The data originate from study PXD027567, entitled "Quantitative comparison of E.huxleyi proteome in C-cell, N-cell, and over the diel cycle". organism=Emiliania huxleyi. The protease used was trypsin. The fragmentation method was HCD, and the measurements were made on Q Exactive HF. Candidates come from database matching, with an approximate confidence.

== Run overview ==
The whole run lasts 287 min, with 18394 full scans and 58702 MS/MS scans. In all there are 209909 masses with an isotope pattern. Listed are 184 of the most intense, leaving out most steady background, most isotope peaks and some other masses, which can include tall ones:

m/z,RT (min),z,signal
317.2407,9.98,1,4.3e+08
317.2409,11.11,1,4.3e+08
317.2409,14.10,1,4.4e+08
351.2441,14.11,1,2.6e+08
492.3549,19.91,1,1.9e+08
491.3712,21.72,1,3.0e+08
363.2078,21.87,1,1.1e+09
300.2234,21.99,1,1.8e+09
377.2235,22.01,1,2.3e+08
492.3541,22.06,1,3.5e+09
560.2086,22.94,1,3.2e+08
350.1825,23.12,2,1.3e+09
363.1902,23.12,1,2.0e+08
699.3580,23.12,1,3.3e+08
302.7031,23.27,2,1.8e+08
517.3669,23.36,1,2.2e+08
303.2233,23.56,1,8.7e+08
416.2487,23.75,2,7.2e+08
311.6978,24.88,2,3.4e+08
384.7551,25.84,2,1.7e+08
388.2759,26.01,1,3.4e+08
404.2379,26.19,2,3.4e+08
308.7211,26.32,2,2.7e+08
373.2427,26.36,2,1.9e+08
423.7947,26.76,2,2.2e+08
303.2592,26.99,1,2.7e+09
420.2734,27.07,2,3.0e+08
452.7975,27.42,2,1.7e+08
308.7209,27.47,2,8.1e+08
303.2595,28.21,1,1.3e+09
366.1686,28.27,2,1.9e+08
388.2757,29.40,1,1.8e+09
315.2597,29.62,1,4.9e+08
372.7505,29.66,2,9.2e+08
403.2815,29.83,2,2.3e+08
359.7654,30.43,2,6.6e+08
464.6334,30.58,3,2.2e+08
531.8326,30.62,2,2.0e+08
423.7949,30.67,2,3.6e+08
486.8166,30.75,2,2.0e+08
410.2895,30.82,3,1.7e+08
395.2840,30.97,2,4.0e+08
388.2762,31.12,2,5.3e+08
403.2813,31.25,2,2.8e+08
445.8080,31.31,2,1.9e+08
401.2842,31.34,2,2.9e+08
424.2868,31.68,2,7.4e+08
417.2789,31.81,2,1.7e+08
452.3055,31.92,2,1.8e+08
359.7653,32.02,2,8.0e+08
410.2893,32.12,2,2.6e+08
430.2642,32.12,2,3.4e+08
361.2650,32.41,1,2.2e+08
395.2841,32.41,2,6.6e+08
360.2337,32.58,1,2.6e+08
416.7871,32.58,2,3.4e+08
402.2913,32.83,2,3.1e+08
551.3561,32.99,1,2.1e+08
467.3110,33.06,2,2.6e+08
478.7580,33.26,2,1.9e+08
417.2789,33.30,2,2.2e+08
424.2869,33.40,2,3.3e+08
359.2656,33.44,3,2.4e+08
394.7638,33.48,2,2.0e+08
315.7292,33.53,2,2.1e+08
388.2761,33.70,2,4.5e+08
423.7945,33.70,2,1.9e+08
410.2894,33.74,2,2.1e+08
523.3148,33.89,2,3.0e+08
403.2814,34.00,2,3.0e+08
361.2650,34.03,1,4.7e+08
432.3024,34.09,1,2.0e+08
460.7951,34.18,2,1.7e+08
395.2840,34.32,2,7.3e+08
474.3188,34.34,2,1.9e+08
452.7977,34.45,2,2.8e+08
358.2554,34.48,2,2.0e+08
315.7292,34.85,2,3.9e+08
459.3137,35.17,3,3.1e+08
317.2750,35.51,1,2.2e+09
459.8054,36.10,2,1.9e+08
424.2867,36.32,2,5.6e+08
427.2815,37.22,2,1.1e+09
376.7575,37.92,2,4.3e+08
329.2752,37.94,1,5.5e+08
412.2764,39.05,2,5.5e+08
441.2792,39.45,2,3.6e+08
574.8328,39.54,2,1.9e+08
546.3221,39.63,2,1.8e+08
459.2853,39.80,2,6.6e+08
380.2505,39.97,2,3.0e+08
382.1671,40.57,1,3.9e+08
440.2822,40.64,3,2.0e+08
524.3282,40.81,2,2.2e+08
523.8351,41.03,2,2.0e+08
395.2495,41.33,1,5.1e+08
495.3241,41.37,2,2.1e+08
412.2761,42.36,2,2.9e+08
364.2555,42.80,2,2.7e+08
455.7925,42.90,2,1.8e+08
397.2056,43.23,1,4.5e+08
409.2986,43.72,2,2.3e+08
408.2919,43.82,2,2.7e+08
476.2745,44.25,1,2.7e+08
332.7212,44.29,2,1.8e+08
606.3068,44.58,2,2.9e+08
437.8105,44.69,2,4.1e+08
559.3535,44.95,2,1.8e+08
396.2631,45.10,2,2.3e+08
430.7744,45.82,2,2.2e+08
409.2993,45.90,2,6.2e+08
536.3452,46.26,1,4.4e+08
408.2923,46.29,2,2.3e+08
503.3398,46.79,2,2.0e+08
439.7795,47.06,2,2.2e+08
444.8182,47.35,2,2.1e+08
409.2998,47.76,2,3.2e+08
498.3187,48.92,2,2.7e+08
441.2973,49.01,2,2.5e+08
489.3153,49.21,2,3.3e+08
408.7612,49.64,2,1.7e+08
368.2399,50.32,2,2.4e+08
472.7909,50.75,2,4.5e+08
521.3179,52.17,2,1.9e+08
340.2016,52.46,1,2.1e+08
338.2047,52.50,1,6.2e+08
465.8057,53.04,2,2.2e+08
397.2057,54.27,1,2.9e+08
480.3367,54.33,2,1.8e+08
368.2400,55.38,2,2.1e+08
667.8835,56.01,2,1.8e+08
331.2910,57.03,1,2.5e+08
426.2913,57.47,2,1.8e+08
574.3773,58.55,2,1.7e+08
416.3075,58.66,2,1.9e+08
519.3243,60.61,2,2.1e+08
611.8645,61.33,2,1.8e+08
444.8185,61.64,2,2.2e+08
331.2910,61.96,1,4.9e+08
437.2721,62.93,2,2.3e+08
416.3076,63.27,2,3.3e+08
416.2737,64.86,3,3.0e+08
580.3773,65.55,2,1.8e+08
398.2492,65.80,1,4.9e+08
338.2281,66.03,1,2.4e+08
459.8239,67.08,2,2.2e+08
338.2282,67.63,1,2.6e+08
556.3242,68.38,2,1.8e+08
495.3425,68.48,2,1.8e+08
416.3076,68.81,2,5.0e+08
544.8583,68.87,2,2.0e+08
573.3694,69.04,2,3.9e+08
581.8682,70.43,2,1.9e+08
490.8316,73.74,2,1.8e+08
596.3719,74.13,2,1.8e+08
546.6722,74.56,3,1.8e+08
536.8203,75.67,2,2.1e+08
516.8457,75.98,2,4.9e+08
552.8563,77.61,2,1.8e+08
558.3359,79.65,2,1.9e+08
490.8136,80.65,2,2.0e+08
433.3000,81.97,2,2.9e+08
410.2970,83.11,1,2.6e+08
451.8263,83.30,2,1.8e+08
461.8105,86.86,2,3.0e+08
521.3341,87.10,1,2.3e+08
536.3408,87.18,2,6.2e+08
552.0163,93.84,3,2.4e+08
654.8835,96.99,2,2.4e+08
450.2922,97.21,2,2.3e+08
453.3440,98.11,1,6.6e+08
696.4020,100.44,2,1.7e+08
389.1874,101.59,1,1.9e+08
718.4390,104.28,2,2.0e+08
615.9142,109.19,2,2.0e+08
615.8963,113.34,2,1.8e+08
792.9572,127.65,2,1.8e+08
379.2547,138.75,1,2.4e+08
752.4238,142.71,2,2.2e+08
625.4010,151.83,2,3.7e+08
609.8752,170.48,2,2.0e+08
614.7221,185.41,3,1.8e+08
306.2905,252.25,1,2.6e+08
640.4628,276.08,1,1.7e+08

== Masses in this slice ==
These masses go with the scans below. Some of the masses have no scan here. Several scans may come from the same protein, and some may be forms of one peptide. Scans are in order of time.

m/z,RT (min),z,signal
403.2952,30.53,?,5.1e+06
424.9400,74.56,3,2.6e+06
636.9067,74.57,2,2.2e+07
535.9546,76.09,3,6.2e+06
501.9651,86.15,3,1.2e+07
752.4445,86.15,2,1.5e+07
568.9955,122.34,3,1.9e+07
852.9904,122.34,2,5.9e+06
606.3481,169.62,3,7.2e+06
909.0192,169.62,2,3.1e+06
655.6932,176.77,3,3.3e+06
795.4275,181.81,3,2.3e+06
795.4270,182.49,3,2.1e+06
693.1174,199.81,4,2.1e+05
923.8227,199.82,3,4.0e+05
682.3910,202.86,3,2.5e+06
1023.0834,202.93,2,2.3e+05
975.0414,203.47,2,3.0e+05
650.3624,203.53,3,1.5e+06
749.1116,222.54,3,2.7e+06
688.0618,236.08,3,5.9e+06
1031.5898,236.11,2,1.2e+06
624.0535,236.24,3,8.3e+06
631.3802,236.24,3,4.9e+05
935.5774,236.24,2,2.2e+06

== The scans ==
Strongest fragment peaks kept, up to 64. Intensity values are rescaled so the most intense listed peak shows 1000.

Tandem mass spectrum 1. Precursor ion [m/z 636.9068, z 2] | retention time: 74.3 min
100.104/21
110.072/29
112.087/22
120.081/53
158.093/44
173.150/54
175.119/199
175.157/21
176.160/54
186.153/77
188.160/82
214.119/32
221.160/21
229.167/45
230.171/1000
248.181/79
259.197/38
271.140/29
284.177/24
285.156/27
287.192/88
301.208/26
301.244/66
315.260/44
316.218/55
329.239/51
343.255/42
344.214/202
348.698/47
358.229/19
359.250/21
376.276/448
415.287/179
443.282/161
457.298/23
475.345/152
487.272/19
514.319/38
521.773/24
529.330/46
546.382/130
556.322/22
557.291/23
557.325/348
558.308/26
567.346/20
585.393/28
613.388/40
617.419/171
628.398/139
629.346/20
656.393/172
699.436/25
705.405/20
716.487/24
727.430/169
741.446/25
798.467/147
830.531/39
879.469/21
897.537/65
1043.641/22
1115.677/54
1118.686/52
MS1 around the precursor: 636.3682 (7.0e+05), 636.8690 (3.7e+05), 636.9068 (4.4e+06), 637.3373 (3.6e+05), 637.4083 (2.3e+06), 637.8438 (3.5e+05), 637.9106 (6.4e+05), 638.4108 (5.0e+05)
Peak labels: y1 +K(+229.16) 376.276 | y2 +V 475.345 | y3 +A 546.382 | y4 +A 617.419 | y5 +V 716.487 | y6 +N 830.531 | b1 +(+229.16)-G 287.192 | b2 +G 344.214 | b3 +V 443.282 | b4 +N 557.325 | b5 +V 656.393 | b6 +A 727.430 | b7 +A 798.467 | b8 +V 897.537 | y1-NH3 359.250 | a1 259.197 | a2 316.218 | a3 415.287 | a4 529.330 | a6 699.436 | parent-NH3 2+ 628.398 | int(VN) 214.119 | int(GVN) 271.140 | int(NVA) 285.156 | whole tag 230.171
Ranking: {"(+229.16)-GGVNVAAVK(+229.16)": "very strong"}
Protein: Heat shock protein 60 (EMIHUDRAFT_459873, R1D6F2)

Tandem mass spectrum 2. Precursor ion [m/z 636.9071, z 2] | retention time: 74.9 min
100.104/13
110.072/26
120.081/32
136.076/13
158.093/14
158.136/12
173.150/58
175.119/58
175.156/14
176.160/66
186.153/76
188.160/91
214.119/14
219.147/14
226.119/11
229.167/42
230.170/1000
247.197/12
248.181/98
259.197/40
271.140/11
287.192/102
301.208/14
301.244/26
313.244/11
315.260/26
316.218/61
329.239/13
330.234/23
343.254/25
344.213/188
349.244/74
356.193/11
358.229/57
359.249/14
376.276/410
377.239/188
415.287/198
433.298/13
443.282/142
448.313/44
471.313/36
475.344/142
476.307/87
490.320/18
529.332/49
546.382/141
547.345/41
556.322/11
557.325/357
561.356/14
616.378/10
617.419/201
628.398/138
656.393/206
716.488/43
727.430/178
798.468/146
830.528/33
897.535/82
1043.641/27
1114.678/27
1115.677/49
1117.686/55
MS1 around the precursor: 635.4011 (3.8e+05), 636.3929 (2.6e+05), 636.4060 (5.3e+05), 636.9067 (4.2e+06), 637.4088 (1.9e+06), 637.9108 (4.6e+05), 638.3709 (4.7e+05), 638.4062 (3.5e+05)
Same precursor as scan 1. Recurring here: that scan's b7, b8, y1, y2, y3, y4, y5 and y6.
Peak labels: y1 +K(+229.16) 376.276 | y2 +V 475.344 | y3 +A 546.382 | y4 +A 617.419 | y5 +V 716.488 | y6 +N 830.528 | b1 +(+229.16)-G 287.192 | b2 +G 344.213 | b3 +V 443.282 | b4 +N 557.325 | b5 +V 656.393 | b6 +A 727.430 | b7 +A 798.468 | b8 +V 897.535 | y1-NH3 359.249 | a1 259.197 | a2 316.218 | a3 415.287 | a4 529.332 | parent-NH3 2+ 628.398 | int(VN) 214.119 | int(GVN) 271.140 | int(NVAA) 356.193 | whole tag 230.170
Ranking: {"(+229.16)-GGVNVAAVK(+229.16)": "very strong"}
Protein: Heat shock protein 60 (EMIHUDRAFT_459873, R1D6F2)

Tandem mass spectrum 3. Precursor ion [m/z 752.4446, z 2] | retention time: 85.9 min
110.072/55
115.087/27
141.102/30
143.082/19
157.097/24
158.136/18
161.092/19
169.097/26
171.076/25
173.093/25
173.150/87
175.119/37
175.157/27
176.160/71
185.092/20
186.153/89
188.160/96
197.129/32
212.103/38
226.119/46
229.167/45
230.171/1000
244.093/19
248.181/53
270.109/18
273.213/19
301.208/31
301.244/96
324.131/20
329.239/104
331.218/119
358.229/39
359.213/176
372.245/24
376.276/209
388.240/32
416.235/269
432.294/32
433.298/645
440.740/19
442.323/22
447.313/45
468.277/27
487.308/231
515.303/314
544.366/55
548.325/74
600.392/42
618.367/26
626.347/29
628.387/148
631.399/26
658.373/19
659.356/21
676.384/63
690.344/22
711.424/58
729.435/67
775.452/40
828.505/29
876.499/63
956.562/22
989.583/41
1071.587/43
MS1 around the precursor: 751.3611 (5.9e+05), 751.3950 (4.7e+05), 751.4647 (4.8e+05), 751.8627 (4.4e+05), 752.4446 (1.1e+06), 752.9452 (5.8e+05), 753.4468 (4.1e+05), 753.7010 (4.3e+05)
Peak labels: y1 +K(+229.16) 376.276 | y2 +G 433.298 | y3 +D 548.325 | y4 +Q 676.384 | y5 +V 775.452 | y6 +T 876.499 | y7 +I 989.583 | b1 +(+229.16)-E 359.213 | b2 +G 416.235 | b3 +V 515.303 | b4 +I 628.387 | b5 +T 729.435 | b6 +V 828.505 | b7 +Q 956.562 | b8 +D 1071.587 | y4-H2O 658.373 | y4-NH3 659.356 | b5-H2O 711.424 | a1 331.218 | a2 388.240 | a3 487.308 | a4 600.392 | int(GV) 157.097 | int(QD) 244.093 | whole tag 230.171
Ranking: {"(+229.16)-EGVITVQDGK(+229.16)": "very strong"}
Protein: Heat shock protein 60 (EMIHUDRAFT_459873, R1D6F2)

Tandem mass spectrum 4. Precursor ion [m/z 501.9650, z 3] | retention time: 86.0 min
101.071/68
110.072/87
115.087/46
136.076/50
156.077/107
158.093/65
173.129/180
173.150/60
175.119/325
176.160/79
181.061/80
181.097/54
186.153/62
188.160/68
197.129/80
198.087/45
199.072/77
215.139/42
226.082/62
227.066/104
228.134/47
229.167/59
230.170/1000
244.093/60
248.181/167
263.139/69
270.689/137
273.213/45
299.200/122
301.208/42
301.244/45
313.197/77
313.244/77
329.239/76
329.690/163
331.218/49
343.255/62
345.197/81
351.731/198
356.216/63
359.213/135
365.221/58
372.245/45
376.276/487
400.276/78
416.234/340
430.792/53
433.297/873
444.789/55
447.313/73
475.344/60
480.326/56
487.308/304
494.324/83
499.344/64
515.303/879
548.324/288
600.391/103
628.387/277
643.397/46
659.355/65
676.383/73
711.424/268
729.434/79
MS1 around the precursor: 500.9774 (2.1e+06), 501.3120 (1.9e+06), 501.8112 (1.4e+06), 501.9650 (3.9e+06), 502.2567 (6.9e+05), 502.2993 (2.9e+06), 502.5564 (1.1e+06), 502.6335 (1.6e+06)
The same neutral mass as scan 3, in a different charge state and at about the same time. Shared peaks include that scan's b2, b3, b4, b5, y1, y2, y3 and y4.
Peak labels: y1 +K(+229.16) 376.276 | y2 +G 433.297 | y3 +D 548.324 | y4 +Q 676.383 | b1 +(+229.16)-E 359.213 | b2 +G 416.234 | b3 +V 515.303 | b4 +I 628.387 | b5 +T 729.434 | y4-NH3 659.355 | y4-H2O 2+ 329.690 | b5-H2O 711.424 | a1 331.218 | a3 487.308 | a4 600.391 | int(IT-H2O) 197.129 | int(IT) 215.139 | int(VQ) 228.134 | int(QD) 244.093 | Imm-Q 101.071 | whole tag 230.170
Ranking: {"(+229.16)-EGVITVQDGK(+229.16)": "very strong"}
Protein: Heat shock protein 60 (EMIHUDRAFT_459873, R1D6F2)

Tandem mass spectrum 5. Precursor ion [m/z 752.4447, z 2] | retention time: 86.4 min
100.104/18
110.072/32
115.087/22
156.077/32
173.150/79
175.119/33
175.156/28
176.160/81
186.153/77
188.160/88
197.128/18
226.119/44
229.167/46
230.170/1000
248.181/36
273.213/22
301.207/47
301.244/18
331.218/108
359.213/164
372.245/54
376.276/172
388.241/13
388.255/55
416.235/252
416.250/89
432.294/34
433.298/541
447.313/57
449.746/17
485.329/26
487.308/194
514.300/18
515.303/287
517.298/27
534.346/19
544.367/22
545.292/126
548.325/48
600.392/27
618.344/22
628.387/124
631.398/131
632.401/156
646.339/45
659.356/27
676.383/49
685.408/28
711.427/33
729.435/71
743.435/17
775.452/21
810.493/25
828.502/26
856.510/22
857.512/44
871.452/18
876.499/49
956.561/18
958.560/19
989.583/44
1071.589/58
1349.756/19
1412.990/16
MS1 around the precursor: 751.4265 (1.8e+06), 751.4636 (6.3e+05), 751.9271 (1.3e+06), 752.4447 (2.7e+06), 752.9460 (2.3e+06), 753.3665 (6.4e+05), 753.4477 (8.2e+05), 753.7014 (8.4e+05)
The same precursor as scan 3. Shared peaks include scan 3's b8, y1, y2, y3, y4, y5, y6 and y7.
Peak labels: y1 +K(+229.16) 376.276 | y2 +G 433.298 | y3 +D 548.325 | y4 +Q 676.383 | y5 +V 775.452 | y6 +T 876.499 | y7 +I 989.583 | b1 +(+229.16)-E 359.213 | b2 +G 416.235 | b3 +V 515.303 | b4 +I 628.387 | b5 +T 729.435 | b6 +V 828.502 | b7 +Q 956.561 | b8 +D 1071.589 | y4-NH3 659.356 | b5-H2O 711.427 | b6-H2O 810.493 | a1 331.218 | a2 388.241 | a3 487.308 | a4 600.392 | parent-H2O 2+ 743.435 | whole tag 230.170
Ranking: {"(+229.16)-EGVITVQDGK(+229.16)": "very strong"}
Protein: Heat shock protein 60 (EMIHUDRAFT_459873, R1D6F2)
Probably co-isolated: (+229.16)-WETPQPSAK(+229.16)/2 at m/z 751.43, with y2 447.313 | y3 534.346 | b2 545.292 | y4 631.398 | b3 646.339 | y6 856.510 | b5 871.452

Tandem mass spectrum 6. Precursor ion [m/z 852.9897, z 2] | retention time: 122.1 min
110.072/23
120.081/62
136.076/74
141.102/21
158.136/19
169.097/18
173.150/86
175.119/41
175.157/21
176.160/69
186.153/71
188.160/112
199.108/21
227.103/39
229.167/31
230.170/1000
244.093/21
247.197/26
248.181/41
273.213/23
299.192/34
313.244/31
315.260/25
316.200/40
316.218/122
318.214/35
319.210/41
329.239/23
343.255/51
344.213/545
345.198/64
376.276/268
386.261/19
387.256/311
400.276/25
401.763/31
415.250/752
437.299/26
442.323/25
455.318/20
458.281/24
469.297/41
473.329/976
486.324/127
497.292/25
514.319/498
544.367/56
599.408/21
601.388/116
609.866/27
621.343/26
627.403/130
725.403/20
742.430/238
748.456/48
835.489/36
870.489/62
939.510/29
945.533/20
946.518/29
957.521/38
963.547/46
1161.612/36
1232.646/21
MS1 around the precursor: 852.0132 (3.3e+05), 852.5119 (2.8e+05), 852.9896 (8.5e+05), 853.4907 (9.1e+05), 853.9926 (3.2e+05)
Peak labels: y1 +K(+229.16) 376.276 | y2 +P 473.329 | y3 +A 544.367 | y4 +G 601.388 | y5 +F 748.456 | y6 +S 835.489 | y7 +Q 963.547 | b1 +(+229.16)-N 344.213 | b2 +A 415.250 | b3 +V 514.319 | b4 +I 627.403 | b5 +D 742.430 | b6 +Q 870.489 | b7 +S 957.521 | b9 +FG 1161.612 | b10 +A 1232.646 | y2-H2O 455.318 | y7-H2O 945.533 | y7-NH3 946.518 | b3-NH3 497.292 | b5-NH3 725.403 | b7-H2O 939.510 | a1 316.218 | a2 387.256 | a3 486.324 | a4 599.408 | int(AP-CO) 141.102 | int(AP) 169.097 | int(DQ) 244.093 | Imm-F 120.081 | whole tag 230.170
Ranking: {"(+229.16)-NAVIDQSFGAPK(+229.16)": "very strong"}
Protein: Heat shock protein 60 (EMIHUDRAFT_459873, R1D6F2)

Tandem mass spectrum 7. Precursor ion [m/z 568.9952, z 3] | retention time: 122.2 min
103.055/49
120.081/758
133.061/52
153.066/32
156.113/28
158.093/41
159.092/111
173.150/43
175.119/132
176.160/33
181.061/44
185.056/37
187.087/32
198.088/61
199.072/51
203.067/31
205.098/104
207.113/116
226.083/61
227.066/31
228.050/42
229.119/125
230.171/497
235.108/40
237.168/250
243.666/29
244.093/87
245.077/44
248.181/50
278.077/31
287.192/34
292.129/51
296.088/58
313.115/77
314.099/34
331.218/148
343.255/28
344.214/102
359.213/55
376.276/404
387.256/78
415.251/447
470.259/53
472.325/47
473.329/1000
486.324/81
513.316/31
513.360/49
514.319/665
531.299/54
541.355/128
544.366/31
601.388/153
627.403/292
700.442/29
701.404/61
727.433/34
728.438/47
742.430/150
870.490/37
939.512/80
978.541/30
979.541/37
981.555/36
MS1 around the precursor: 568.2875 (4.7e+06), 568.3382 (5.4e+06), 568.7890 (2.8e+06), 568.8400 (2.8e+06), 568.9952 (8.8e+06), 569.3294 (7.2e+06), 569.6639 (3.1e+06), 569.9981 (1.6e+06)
Same neutral mass as scan 6, at another charge and at about the same time. Shared peaks include scan 6's b3, b4, b5, b6, y1, y2, y3 and y4.
Peak labels: y1 +K(+229.16) 376.276 | y2 +P 473.329 | y2 2+ 237.168 | y3 +A 544.366 | y4 +G 601.388 | b1 +(+229.16)-N 344.214 | b2 +A 415.251 | b3 +V 514.319 | b4 +I 627.403 | b5 +D 742.430 | b6 +Q 870.490 | b7-H2O 939.512 | a2 387.256 | a3 486.324 | int(FG) 205.098 | int(SF-CO) 207.113 | int(ID) 229.119 | int(SF) 235.108 | int(DQ) 244.093 | int(SFG) 292.129 | Imm-F 120.081 | whole tag 230.171
Ranking: {"(+229.16)-NAVIDQSFGAPK(+229.16)": "very strong"}
Protein: Heat shock protein 60 (EMIHUDRAFT_459873, R1D6F2)

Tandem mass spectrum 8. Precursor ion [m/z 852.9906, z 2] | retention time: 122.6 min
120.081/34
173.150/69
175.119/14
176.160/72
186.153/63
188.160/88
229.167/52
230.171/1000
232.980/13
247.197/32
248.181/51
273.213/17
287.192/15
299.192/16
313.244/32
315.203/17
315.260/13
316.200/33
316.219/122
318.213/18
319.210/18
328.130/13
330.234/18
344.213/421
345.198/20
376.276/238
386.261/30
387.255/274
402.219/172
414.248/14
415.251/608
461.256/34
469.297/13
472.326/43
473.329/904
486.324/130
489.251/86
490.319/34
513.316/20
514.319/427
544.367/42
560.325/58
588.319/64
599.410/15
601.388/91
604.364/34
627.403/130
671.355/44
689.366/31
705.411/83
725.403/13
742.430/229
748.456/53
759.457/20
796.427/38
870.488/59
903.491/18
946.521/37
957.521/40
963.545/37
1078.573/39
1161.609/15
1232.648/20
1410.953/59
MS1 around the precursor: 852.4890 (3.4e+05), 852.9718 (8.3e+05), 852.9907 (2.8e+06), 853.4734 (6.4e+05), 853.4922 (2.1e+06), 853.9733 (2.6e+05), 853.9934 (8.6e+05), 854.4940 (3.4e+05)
The same precursor as scan 6. The peaks in common include scan 6's b9, b10, y1, y2, y3, y4, y5 and y7.
Peak labels: y1 +K(+229.16) 376.276 | y2 +P 473.329 | y3 +A 544.367 | y4 +G 601.388 | y5 +F 748.456 | y7 +QS 963.545 | y8 +D 1078.573 | b1 +(+229.16)-N 344.213 | b2 +A 415.251 | b3 +V 514.319 | b4 +I 627.403 | b5 +D 742.430 | b6 +Q 870.488 | b7 +S 957.521 | b9 +FG 1161.609 | b10 +A 1232.648 | y7-NH3 946.521 | b5-NH3 725.403 | a1 316.219 | a2 387.255 | a3 486.324 | a4 599.410 | Imm-F 120.081 | whole tag 230.171
Ranking: {"(+229.16)-NAVIDQSFGAPK(+229.16)": "very strong"}
Protein: Heat shock protein 60 (EMIHUDRAFT_459873, R1D6F2)

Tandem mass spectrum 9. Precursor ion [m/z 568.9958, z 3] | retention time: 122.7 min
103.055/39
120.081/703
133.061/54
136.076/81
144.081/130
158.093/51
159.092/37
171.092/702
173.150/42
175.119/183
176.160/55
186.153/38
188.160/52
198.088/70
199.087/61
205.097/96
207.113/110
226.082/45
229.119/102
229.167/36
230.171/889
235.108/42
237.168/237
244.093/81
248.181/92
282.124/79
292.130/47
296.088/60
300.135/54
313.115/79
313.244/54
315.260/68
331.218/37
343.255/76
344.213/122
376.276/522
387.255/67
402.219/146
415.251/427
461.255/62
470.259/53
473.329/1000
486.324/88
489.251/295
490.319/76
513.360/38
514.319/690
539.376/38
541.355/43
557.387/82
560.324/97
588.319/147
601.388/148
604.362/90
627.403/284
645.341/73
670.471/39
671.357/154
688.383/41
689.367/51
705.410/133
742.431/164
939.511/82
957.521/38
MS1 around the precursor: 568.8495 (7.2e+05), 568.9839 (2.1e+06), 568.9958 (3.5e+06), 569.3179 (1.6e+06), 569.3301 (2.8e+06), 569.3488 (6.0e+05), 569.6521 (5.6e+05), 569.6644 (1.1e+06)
The same neutral mass as scan 6, in a different charge state. Recurring here: that scan's b2, b3, b4, b5, b7, y1, y2 and y4.
Peak labels: y1 +K(+229.16) 376.276 | y2 +P 473.329 | y2 2+ 237.168 | y4 +GA 601.388 | b1 +(+229.16)-N 344.213 | b2 +A 415.251 | b3 +V 514.319 | b4 +I 627.403 | b5 +D 742.431 | b7 +QS 957.521 | b7-H2O 939.511 | a2 387.255 | a3 486.324 | int(FG) 205.097 | int(SF-CO) 207.113 | int(ID) 229.119 | int(SF) 235.108 | int(DQ) 244.093 | int(SFG) 292.130 | Imm-F 120.081 | whole tag 230.171
Ranking: {"(+229.16)-NAVIDQSFGAPK(+229.16)": "very strong"}
Protein: Heat shock protein 60 (EMIHUDRAFT_459873, R1D6F2)

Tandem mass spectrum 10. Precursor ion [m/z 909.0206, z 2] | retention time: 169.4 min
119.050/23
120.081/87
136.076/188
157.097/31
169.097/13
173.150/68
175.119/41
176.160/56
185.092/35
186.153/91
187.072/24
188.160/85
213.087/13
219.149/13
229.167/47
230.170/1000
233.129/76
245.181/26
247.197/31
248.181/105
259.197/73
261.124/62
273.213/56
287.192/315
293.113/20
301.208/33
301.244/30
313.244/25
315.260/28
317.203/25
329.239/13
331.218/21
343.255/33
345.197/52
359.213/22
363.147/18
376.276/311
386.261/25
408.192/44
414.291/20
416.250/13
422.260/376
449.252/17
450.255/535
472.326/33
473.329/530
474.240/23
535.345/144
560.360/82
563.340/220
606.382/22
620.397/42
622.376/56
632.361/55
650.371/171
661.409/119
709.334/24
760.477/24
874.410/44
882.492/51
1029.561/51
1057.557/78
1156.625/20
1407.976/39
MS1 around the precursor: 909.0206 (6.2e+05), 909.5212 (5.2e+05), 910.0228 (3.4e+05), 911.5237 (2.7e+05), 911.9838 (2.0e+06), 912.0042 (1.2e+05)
Peak labels: y1 +K(+229.16) 376.276 | y2 +P 473.329 | y3 +S 560.360 | y4 +T 661.409 | y5 +V 760.477 | b1 +(+229.16)-G 287.192 | b2 +Y 450.255 | b3 +I 563.340 | b4 +S 650.371 | b7 +PYF 1057.557 | b8 +V 1156.625 | b4-H2O 632.361 | a1 259.197 | a2 422.260 | a3 535.345 | a4 622.376 | a7 1029.561 | int(SP-CO) 157.097 | int(SP) 185.092 | int(PY-CO) 233.129 | int(PY) 261.124 | int(PYF) 408.192 | Imm-F 120.081 | Imm-Y 136.076 | whole tag 230.170
Ranking: {"(+229.16)-GYISPYFVTSPK(+229.16)": "very strong"}
Protein: Heat shock protein 60 (EMIHUDRAFT_459873, R1D6F2)

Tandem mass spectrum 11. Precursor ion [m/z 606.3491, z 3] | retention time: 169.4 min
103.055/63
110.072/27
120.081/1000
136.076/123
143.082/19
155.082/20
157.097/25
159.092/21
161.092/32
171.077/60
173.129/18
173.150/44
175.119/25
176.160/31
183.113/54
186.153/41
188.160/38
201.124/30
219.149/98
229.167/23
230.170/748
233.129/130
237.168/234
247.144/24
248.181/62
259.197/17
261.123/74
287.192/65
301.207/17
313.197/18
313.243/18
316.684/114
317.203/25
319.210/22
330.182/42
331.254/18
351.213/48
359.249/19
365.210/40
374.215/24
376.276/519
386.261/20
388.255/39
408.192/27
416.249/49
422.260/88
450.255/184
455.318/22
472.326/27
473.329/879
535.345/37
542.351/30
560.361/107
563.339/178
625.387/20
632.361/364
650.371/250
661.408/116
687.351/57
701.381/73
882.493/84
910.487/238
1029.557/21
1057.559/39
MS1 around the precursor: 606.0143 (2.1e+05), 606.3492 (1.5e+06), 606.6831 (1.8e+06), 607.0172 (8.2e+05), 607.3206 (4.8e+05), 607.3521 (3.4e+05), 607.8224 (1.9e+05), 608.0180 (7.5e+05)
Same neutral mass as scan 10, at another charge and at about the same time. The peaks in common include scan 10's b2, b3, b4, b7, y1, y2, y3 and y4.
Peak labels: y1 +K(+229.16) 376.276 | y2 +P 473.329 | y2 2+ 237.168 | y3 +S 560.361 | y4 +T 661.408 | b1 +(+229.16)-G 287.192 | b2 +Y 450.255 | b3 +I 563.339 | b4 +S 650.371 | b6 +PY 910.487 | b7 +F 1057.559 | y1-NH3 359.249 | y2-H2O 455.318 | y3-H2O 542.351 | b4-H2O 632.361 | a1 259.197 | a2 422.260 | a3 535.345 | a6 882.493 | a7 1029.557 | int(IS-CO) 173.129 | int(IS-H2O) 183.113 | int(IS) 201.124 | int(FV-CO) 219.149 | int(PY-CO) 233.129 | int(FV) 247.144 | int(PY) 261.123 | int(PYF) 408.192 | Imm-F 120.081 | Imm-Y 136.076 | whole tag 230.170
Ranking: {"(+229.16)-GYISPYFVTSPK(+229.16)": "very strong"}
Protein: Heat shock protein 60 (EMIHUDRAFT_459873, R1D6F2)

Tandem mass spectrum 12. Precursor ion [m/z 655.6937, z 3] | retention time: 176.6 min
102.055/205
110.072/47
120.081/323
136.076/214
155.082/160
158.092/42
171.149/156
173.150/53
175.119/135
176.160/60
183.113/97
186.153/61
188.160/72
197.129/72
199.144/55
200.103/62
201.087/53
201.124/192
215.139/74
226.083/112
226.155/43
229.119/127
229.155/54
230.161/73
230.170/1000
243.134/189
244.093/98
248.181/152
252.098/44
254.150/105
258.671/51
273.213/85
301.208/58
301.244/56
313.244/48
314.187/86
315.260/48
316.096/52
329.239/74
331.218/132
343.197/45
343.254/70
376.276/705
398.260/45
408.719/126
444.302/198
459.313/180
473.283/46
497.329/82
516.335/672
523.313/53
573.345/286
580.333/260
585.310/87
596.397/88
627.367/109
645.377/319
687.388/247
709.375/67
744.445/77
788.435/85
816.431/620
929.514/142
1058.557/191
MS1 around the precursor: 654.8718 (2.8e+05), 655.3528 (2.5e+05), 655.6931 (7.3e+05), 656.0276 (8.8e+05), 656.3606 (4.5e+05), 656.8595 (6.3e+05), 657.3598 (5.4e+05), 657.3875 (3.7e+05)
Peak labels: y1 +K(+229.16) 376.276 | y2 +M(+15.99) 523.313 | y3 +G 580.333 | y4 +E 709.375 | b1 +(+229.16)-T 331.218 | b2 +L 444.302 | b3 +E 573.345 | b4 +N 687.388 | b5 +E 816.431 | b6 +L 929.514 | b7 +E 1058.557 | y2-CH4SO 459.313 | y3-CH4SO 516.335 | y4-CH4SO 645.377 | y5-CH4SO 744.445 | a5 788.435 | Imm-E 102.055 | whole tag 230.170
Ranking: {"(+229.16)-TLENELEVVEGM(+15.99)K(+229.16)": "very strong"}
Protein: Heat shock protein 60 (EMIHUDRAFT_459873, R1D6F2)

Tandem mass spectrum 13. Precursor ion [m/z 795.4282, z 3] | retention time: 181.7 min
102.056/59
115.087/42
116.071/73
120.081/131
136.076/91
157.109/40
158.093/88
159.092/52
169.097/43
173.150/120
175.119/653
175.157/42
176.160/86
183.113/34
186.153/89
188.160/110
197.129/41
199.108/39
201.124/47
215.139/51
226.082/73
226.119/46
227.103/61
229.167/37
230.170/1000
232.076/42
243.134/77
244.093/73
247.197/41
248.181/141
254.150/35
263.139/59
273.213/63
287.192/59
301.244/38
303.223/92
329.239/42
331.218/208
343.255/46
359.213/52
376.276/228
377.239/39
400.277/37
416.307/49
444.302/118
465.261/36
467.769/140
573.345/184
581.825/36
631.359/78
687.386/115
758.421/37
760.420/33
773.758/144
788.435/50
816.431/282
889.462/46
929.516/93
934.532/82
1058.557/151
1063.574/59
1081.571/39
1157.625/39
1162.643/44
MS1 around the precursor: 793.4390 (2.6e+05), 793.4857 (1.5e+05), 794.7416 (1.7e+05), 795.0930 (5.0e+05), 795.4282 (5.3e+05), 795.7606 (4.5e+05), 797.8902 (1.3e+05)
Peak labels: y1 +R 175.119 | b1 +(+229.16)-T 331.218 | b2 +L 444.302 | b3 +E 573.345 | b4 +N 687.386 | b5 +E 816.431 | b6 +L 929.516 | b7 +E 1058.557 | b8 +V 1157.625 | y1-H2O 157.109 | y1-NH3 158.093 | y6-CH4SO 934.532 | y7-CH4SO 1063.574 | y8-CH4SO 1162.643 | a1 303.223 | a2 416.307 | a5 788.435 | parent-CH4SO 3+ 773.758 | Imm-E 102.056 | Imm-F 120.081 | whole tag 230.170
Ranking: {"(+229.16)-TLENELEVVEGM(+15.99)K(+229.16)FDR isolated at M+1": "very strong"}
Protein: Heat shock protein 60 (EMIHUDRAFT_459873, R1D6F2)

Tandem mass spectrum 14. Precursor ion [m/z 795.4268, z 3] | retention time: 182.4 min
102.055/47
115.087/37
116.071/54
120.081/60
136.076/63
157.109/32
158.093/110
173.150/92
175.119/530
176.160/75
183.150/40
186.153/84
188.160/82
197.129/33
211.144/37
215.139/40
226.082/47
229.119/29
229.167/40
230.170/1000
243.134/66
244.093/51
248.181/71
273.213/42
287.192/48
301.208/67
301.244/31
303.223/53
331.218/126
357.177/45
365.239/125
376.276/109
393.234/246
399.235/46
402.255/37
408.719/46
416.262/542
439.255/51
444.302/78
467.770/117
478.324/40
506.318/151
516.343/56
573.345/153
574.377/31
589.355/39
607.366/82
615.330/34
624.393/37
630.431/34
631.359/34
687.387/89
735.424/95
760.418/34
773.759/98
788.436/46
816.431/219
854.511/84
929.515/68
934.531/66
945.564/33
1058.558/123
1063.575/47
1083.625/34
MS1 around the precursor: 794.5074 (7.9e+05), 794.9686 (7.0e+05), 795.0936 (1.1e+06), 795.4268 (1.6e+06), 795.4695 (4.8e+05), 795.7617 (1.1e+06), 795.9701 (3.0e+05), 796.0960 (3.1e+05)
Peak labels: y1 +R 175.119 | b1 +(+229.16)-T 331.218 | b2 +L 444.302 | b3 +E 573.345 | b4 +N 687.387 | b5 +E 816.431 | b6 +L 929.515 | b7 +E 1058.558 | y1-H2O 157.109 | y1-NH3 158.093 | y6-CH4SO 934.531 | y7-CH4SO 1063.575 | a1 303.223 | a5 788.436 | parent-CH4SO 3+ 773.759 | int(LEN) 357.177 | Imm-E 102.055 | Imm-F 120.081 | whole tag 230.170
Ranking: {"(+229.16)-TLENELEVVEGM(+15.99)K(+229.16)FDR isolated at M+1": "very strong"}
Protein: Heat shock protein 60 (EMIHUDRAFT_459873, R1D6F2)

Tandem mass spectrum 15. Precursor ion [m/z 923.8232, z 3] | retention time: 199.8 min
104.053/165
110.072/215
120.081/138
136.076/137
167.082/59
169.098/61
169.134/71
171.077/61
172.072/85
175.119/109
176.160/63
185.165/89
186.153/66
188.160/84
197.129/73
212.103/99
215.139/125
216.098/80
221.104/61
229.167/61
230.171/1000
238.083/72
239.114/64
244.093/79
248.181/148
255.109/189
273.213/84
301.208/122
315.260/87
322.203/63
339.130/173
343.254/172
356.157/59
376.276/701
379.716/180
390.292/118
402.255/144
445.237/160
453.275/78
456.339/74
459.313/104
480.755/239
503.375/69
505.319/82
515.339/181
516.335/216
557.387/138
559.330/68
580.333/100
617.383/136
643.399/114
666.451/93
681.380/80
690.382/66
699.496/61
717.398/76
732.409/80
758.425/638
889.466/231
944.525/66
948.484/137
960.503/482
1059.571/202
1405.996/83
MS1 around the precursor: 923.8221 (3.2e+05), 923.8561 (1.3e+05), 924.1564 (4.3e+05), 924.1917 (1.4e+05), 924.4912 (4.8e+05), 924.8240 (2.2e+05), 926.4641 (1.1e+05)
Peak labels: y1 +K(+229.16) 376.276 | y3 +GM(+15.99) 580.333 | y4 +T 681.380 | b1 +(+229.16)-A 301.208 | b2 +T 402.255 | b3 +L 515.339 | b4 +Q 643.399 | b5 +D 758.425 | b6 +M 889.466 | b7 +A 960.503 | b8 +V 1059.571 | y2-CH4SO 459.313 | y3-CH4SO 516.335 | y4-CH4SO 617.383 | y5-CH4SO 732.409 | y7-CH4SO 948.484 | a1 273.213 | Imm-M 104.053 | whole tag 230.171
Ranking: {"(+229.16)-ATLQDMAVLTNGTVISEDTGM(+15.99)K(+229.16)": "very strong"}
Protein: Heat shock protein 60 (EMIHUDRAFT_459873, R1D6F2)

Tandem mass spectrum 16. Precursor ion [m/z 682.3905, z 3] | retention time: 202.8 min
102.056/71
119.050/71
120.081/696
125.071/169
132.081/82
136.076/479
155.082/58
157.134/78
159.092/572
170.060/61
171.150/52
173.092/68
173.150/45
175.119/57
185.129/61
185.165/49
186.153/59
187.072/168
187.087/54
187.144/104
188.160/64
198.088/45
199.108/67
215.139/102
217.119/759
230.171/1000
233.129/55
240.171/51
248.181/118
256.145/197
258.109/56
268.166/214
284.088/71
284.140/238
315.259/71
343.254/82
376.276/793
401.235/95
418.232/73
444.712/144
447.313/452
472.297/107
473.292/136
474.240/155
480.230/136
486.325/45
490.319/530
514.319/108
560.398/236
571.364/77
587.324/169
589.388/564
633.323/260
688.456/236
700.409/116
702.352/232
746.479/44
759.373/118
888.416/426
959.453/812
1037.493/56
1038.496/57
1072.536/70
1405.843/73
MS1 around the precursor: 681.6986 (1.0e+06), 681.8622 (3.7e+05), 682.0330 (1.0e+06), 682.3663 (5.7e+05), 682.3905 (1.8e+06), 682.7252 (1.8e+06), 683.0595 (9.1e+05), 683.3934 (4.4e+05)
Peak labels: y1 +K(+229.16) 376.276 | y2 +N 490.319 | y3 +V 589.388 | y4 +V 688.456 | b2 +(+229.16)-ED 474.240 | b3 +I 587.324 | b4 +D 702.352 | b5 +G 759.373 | b6 +E 888.416 | b7 +A 959.453 | b8 +L 1072.536 | y2-NH3 473.292 | int(GEA) 258.109 | Imm-E 102.056 | whole tag 230.171
Ranking: {"(+229.16)-EDIDGEALATLVVNK(+229.16)": "very strong"}
Protein: Heat shock protein 60 (EMIHUDRAFT_459873, R1D6F2)

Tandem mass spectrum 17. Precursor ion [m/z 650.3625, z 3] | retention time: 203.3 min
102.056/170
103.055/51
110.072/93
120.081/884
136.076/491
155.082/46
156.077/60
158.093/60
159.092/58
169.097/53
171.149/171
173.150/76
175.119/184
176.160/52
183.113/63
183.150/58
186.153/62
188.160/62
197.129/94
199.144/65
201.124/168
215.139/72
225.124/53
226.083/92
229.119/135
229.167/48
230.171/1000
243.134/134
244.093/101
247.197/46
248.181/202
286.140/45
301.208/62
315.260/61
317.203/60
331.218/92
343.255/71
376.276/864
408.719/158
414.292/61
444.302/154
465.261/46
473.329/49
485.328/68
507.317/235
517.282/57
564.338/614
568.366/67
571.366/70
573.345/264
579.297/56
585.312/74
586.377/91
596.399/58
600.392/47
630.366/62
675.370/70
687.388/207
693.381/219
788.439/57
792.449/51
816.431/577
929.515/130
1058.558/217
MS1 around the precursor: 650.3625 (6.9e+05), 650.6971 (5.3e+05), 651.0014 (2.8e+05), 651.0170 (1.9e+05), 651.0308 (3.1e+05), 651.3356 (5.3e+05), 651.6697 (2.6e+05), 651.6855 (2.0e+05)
Against scan 12, this peptide measures about 15.99 Da lighter. Shared peaks include scan 12's b1, b2, b3, b4, b5, b6, b7 and y1. Shifted by that mass: that scan's y2 to 507.317, y3 to 564.338, y4 to 693.381.
Peak labels: y1 +K(+229.16) 376.276 | y2 +M 507.317 | y3 +G 564.338 | y4 +E 693.381 | y5 +V 792.449 | b1 +(+229.16)-T 331.218 | b2 +L 444.302 | b3 +E 573.345 | b4 +N 687.388 | b5 +E 816.431 | b6 +L 929.515 | b7 +E 1058.558 | y4-H2O 675.370 | a5 788.439 | int(VEG) 286.140 | Imm-E 102.056 | whole tag 230.171
Ranking: {"(+229.16)-TLENELEVVEGMK(+229.16)": "very strong"}
Protein: Heat shock protein 60 (EMIHUDRAFT_459873, R1D6F2)

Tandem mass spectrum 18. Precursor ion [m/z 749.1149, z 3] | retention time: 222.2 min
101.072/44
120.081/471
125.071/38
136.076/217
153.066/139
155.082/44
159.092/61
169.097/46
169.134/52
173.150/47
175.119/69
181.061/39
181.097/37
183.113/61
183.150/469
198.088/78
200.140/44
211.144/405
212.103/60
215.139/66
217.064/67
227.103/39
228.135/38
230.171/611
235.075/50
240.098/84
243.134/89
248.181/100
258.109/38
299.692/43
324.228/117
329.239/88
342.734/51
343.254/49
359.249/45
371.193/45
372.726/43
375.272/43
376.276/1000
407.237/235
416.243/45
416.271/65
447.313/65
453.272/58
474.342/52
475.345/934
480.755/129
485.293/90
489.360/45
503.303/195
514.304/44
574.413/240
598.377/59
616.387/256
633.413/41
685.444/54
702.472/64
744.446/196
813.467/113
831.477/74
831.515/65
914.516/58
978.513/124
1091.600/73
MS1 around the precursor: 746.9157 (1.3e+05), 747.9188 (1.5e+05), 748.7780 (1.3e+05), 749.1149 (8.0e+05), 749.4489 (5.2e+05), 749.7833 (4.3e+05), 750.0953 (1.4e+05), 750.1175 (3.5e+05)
Peak labels: y1 +K(+229.16) 376.276 | y2 +V 475.345 | y3 +V 574.413 | y4 +Q 702.472 | y5 +E 831.515 | b1 +(+229.16)-V 329.239 | b2 +S 416.271 | b3 +S 503.303 | b4 +L 616.387 | b5 +Q 744.446 | b6 +S 831.477 | b7 +M(+15.99) 978.513 | b8 +L 1091.600 | y1-NH3 359.249 | y4-NH3 685.444 | b3-H2O 485.293 | b4-H2O 598.377 | b6-H2O 813.467 | b7-CH4SO 914.516 | int(LP-CO) 183.150 | int(QV-CO) 200.140 | int(LP) 211.144 | int(LE-CO) 215.139 | int(SM(+15.99)-H2O) 217.064 | int(QV) 228.135 | int(SM(+15.99)) 235.075 | int(EQ-H2O) 240.098 | int(LE) 243.134 | int(EQ) 258.109 | int(LPL) 324.228 | int(LEQ) 371.193 | int(PLLE) 453.272 | Imm-Q 101.072 | whole tag 230.171
Ranking: {"(+229.16)-VSSLQSM(+15.99)LPLLEQVVK(+229.16)": "very strong"}
Protein: Heat shock protein 60 (EMIHUDRAFT_459873, R1D6F2)

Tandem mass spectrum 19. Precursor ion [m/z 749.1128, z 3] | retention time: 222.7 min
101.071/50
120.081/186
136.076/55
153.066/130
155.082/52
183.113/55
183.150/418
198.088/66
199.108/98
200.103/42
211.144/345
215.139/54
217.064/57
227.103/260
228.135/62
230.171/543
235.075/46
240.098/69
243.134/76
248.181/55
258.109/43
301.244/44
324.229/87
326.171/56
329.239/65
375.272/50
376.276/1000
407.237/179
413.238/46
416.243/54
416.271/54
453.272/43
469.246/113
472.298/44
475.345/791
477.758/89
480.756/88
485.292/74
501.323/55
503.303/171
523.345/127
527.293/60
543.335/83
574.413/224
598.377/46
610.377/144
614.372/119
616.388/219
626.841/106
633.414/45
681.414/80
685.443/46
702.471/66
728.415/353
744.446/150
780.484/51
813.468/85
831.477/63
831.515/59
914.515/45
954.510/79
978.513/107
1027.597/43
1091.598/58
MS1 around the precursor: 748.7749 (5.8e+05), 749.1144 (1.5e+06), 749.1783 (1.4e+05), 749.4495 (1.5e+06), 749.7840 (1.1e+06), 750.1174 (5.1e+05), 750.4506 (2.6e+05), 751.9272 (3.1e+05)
The same precursor as scan 18. Recurring here: scan 18's b6, b7, b8, y1, y2, y3, y4 and y5.
Peak labels: y1 +K(+229.16) 376.276 | y2 +V 475.345 | y3 +V 574.413 | y4 +Q 702.471 | y5 +E 831.515 | b1 +(+229.16)-V 329.239 | b2 +S 416.271 | b3 +S 503.303 | b4 +L 616.388 | b5 +Q 744.446 | b6 +S 831.477 | b7 +M(+15.99) 978.513 | b8 +L 1091.598 | y4-NH3 685.443 | b3-H2O 485.292 | b4-H2O 598.377 | b6-H2O 813.468 | b7-CH4SO 914.515 | b8-CH4SO 1027.597 | a1 301.244 | int(LPL) 324.229 | int(PLLE) 453.272 | Imm-Q 101.071 | whole tag 230.171
Ranking: {"(+229.16)-VSSLQSM(+15.99)LPLLEQVVK(+229.16)": "very strong"}
Protein: Heat shock protein 60 (EMIHUDRAFT_459873, R1D6F2)

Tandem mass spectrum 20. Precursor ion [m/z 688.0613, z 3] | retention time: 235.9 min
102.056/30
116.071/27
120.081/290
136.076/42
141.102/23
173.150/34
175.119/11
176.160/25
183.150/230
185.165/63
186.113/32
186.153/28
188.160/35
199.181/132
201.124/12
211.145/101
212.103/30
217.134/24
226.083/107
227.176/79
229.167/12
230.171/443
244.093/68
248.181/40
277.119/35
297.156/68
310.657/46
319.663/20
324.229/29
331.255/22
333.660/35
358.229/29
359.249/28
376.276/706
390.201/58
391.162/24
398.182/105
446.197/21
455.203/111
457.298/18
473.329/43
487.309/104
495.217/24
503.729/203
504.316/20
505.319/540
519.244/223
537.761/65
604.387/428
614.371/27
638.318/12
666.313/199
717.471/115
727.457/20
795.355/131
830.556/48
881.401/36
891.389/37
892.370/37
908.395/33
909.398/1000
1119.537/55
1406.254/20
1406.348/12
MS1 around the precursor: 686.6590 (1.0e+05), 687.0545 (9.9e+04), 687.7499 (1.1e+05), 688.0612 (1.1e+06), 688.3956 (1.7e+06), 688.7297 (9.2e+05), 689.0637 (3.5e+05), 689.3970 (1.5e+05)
Peak labels: y1 +K(+229.16) 376.276 | y2 +E 505.319 | y3 +V 604.387 | y4 +L 717.471 | y5 +L 830.556 | b1 +(+229.16)-C(+57.02) 390.201 | b2 +E 519.244 | b3 +F 666.313 | b4 +E 795.355 | b5 +N 909.398 | b7 +PL 1119.537 | y1-NH3 359.249 | y2-H2O 487.309 | b5-H2O 891.389 | b5-NH3 892.370 | a3 638.318 | a5 881.401 | int(PL-CO) 183.150 | int(LI-CO) 199.181 | int(PL) 211.145 | int(NP) 212.103 | int(EN-H2O) 226.083 | int(LI) 227.176 | int(EN) 244.093 | int(EF) 277.119 | int(PLI) 324.229 | int(FEN) 391.162 | Imm-E 102.056 | Imm-F 120.081 | whole tag 230.171
Ranking: {"(+229.16)-C(+57.02)EFENPLILLVEK(+229.16)": "very strong"}
Protein: Heat shock protein 60 (EMIHUDRAFT_459873, R1D6F2)

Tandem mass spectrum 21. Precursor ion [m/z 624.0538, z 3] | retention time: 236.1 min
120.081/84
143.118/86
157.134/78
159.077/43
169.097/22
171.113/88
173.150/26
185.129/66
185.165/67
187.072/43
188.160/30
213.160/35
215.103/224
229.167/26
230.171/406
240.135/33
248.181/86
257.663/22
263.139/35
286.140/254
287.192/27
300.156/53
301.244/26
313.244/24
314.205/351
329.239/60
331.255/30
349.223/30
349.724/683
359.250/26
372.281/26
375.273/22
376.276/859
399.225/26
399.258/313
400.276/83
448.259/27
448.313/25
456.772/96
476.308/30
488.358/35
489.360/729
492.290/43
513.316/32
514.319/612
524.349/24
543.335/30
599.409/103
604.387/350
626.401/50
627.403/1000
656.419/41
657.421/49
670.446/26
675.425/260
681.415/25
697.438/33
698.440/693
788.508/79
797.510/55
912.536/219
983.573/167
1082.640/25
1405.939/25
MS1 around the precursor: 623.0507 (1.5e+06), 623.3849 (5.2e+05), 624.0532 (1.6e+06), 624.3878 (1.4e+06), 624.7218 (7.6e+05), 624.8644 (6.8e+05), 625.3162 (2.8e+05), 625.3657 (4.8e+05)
Peak labels: y1 +K(+229.16) 376.276 | y2 +L 489.360 | y3 +D 604.387 | y4 +A 675.425 | y5 +L 788.508 | b1 +(+229.16)-G 287.192 | b2 +I 400.276 | b3 +N 514.319 | b4 +L 627.403 | b5 +A 698.440 | b6 +V 797.510 | b7 +D 912.536 | b8 +A 983.573 | b9 +V 1082.640 | y1-NH3 359.250 | b5-NH3 681.415 | a2 372.281 | a4 599.409 | a5 670.446 | int(AV-CO) 143.118 | int(LA-CO) 157.134 | int(DA-CO) 159.077 | int(AV) 171.113 | int(LA) 185.129 | int(VL-CO) 185.165 | int(DA) 187.072 | int(VL) 213.160 | int(VD) 215.103 | int(AVD) 286.140 | int(LAD) 300.156 | int(LAVD) 399.225 | whole tag 230.171
Ranking: {"(+229.16)-GINLAVDAVLADLK(+229.16)": "very strong"}
Protein: Heat shock protein 60 (EMIHUDRAFT_459873, R1D6F2)

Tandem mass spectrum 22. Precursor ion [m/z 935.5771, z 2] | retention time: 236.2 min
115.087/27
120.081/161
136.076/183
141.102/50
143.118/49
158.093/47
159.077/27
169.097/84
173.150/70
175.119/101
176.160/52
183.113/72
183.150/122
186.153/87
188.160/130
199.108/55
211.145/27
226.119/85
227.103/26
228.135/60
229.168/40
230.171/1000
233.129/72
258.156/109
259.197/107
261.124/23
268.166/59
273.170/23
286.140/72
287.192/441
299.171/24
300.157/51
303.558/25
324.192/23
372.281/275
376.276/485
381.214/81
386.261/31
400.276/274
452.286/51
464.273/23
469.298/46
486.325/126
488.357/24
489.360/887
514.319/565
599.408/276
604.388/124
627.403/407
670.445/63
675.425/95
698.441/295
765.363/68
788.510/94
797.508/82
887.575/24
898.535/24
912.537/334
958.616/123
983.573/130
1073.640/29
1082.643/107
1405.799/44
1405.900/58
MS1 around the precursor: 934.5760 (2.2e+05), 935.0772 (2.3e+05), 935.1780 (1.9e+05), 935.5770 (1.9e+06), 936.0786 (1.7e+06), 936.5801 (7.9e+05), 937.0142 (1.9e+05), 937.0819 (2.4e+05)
Same neutral mass as scan 21, in a different charge state and at about the same time. The peaks in common include scan 21's b7, b8, b9, y1, y2, y3, y4 and y5.
Peak labels: y1 +K(+229.16) 376.276 | y2 +L 489.360 | y3 +D 604.388 | y4 +A 675.425 | y5 +L 788.510 | y6 +V 887.575 | y7 +A 958.616 | y8 +D 1073.640 | b1 +(+229.16)-G 287.192 | b2 +I 400.276 | b3 +N 514.319 | b4 +L 627.403 | b5 +A 698.441 | b6 +V 797.508 | b7 +D 912.537 | b8 +A 983.573 | b9 +V 1082.643 | a1 259.197 | a2 372.281 | a3 486.325 | a4 599.408 | a5 670.445 | int(IN) 228.135 | int(AVD) 286.140 | int(NLA) 299.171 | int(LAD) 300.157 | whole tag 230.171
Ranking: {"(+229.16)-GINLAVDAVLADLK(+229.16)": "very strong"}
Protein: Heat shock protein 60 (EMIHUDRAFT_459873, R1D6F2)

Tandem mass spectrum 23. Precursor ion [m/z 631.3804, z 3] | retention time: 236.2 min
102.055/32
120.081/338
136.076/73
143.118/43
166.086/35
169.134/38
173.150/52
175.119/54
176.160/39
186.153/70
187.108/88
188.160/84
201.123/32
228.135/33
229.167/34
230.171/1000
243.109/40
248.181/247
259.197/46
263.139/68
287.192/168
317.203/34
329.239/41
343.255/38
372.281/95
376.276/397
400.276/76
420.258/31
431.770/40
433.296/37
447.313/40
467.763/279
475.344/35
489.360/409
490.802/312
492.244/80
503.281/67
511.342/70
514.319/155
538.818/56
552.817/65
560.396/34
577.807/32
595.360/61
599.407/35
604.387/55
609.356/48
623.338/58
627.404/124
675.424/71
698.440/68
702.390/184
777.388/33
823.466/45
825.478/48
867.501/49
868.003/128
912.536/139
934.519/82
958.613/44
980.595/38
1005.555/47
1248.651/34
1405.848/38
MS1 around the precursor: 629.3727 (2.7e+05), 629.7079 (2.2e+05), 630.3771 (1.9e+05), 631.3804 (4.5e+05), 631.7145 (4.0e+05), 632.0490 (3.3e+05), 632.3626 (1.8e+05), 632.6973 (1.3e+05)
Relative to scan 22, this peptide measures about 21.98 Da heavier. The peaks in common include scan 22's b3, b4, b5, y1, y2, y3, y4 and y7. Moved by the same mass: scan 22's b7 to 934.519, b8 to 1005.555.
Peak labels: y1 +K(+229.16) 376.276 | y2 +L 489.360 | y3 +D 604.387 | y4 +A 675.424 | y7 +AVL 958.613 | b1 +(+229.16)-G 287.192 | b2 +I 400.276 | b3 +N 514.319 | b4 +L 627.404 | b5 +A 698.440 | b7 +VD(+21.98) 934.519 | b8 +A 1005.555 | a1 259.197 | a2 372.281 | a4 599.407 | whole tag 230.171
Ranking: {"(+229.16)-GINLAVDAVLADLK(+229.16) + a sodium ion in place of a proton (+21.982 Da) (site open)": "strong"}
Protein: Heat shock protein 60 (EMIHUDRAFT_459873, R1D6F2)

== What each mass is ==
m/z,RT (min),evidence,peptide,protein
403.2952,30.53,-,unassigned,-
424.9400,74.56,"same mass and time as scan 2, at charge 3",(+229.16)-GGVNVAAVK(+229.16),Heat shock protein 60 (R1D6F2)
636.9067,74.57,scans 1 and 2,(+229.16)-GGVNVAAVK(+229.16),Heat shock protein 60 (R1D6F2)
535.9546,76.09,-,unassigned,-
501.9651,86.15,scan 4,(+229.16)-EGVITVQDGK(+229.16),Heat shock protein 60 (R1D6F2)
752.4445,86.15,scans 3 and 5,(+229.16)-EGVITVQDGK(+229.16),Heat shock protein 60 (R1D6F2)
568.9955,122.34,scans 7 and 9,(+229.16)-NAVIDQSFGAPK(+229.16),Heat shock protein 60 (R1D6F2)
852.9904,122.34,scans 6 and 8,(+229.16)-NAVIDQSFGAPK(+229.16),Heat shock protein 60 (R1D6F2)
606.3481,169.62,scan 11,(+229.16)-GYISPYFVTSPK(+229.16),Heat shock protein 60 (R1D6F2)
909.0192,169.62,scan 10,(+229.16)-GYISPYFVTSPK(+229.16),Heat shock protein 60 (R1D6F2)
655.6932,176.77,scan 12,(+229.16)-TLENELEVVEGM(+15.99)K(+229.16),Heat shock protein 60 (R1D6F2)
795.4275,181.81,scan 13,(+229.16)-TLENELEVVEGM(+15.99)K(+229.16)FDR isolated at M+1,Heat shock protein 60 (R1D6F2)
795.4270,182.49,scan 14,(+229.16)-TLENELEVVEGM(+15.99)K(+229.16)FDR isolated at M+1,Heat shock protein 60 (R1D6F2)
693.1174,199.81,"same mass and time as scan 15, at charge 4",(+229.16)-ATLQDMAVLTNGTVISEDTGM(+15.99)K(+229.16),Heat shock protein 60 (R1D6F2)
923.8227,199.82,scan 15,(+229.16)-ATLQDMAVLTNGTVISEDTGM(+15.99)K(+229.16),Heat shock protein 60 (R1D6F2)
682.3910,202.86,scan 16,(+229.16)-EDIDGEALATLVVNK(+229.16),Heat shock protein 60 (R1D6F2)
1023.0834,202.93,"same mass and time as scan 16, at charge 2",(+229.16)-EDIDGEALATLVVNK(+229.16),Heat shock protein 60 (R1D6F2)
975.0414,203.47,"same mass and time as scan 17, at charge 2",(+229.16)-TLENELEVVEGMK(+229.16),Heat shock protein 60 (R1D6F2)
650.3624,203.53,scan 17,(+229.16)-TLENELEVVEGMK(+229.16),Heat shock protein 60 (R1D6F2)
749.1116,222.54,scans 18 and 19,(+229.16)-VSSLQSM(+15.99)LPLLEQVVK(+229.16),Heat shock protein 60 (R1D6F2)
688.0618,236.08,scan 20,(+229.16)-C(+57.02)EFENPLILLVEK(+229.16),Heat shock protein 60 (R1D6F2)
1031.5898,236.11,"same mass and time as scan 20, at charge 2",(+229.16)-C(+57.02)EFENPLILLVEK(+229.16),Heat shock protein 60 (R1D6F2)
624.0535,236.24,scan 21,(+229.16)-GINLAVDAVLADLK(+229.16),Heat shock protein 60 (R1D6F2)
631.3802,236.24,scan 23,(+229.16)-GINLAVDAVLADLK(+229.16) + a sodium ion in place of a proton (+21.982 Da) (site open),Heat shock protein 60 (R1D6F2)
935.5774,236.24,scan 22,(+229.16)-GINLAVDAVLADLK(+229.16),Heat shock protein 60 (R1D6F2)

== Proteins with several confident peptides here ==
- Scans 1, 2, 3, 4, 5, 6, 7, 8, 9, 10, 11, 12, 13, 14, 15, 16, 17, 18, 19, 20, 21, 22 and 23: 11 peptides of Heat shock protein 60 (EMIHUDRAFT_459873, R1D6F2). These scans cover residues 90-101, 160-173, 213-250, 254-266, 268-283, 293-307, 310-318 and 328-349 of its 504 residues.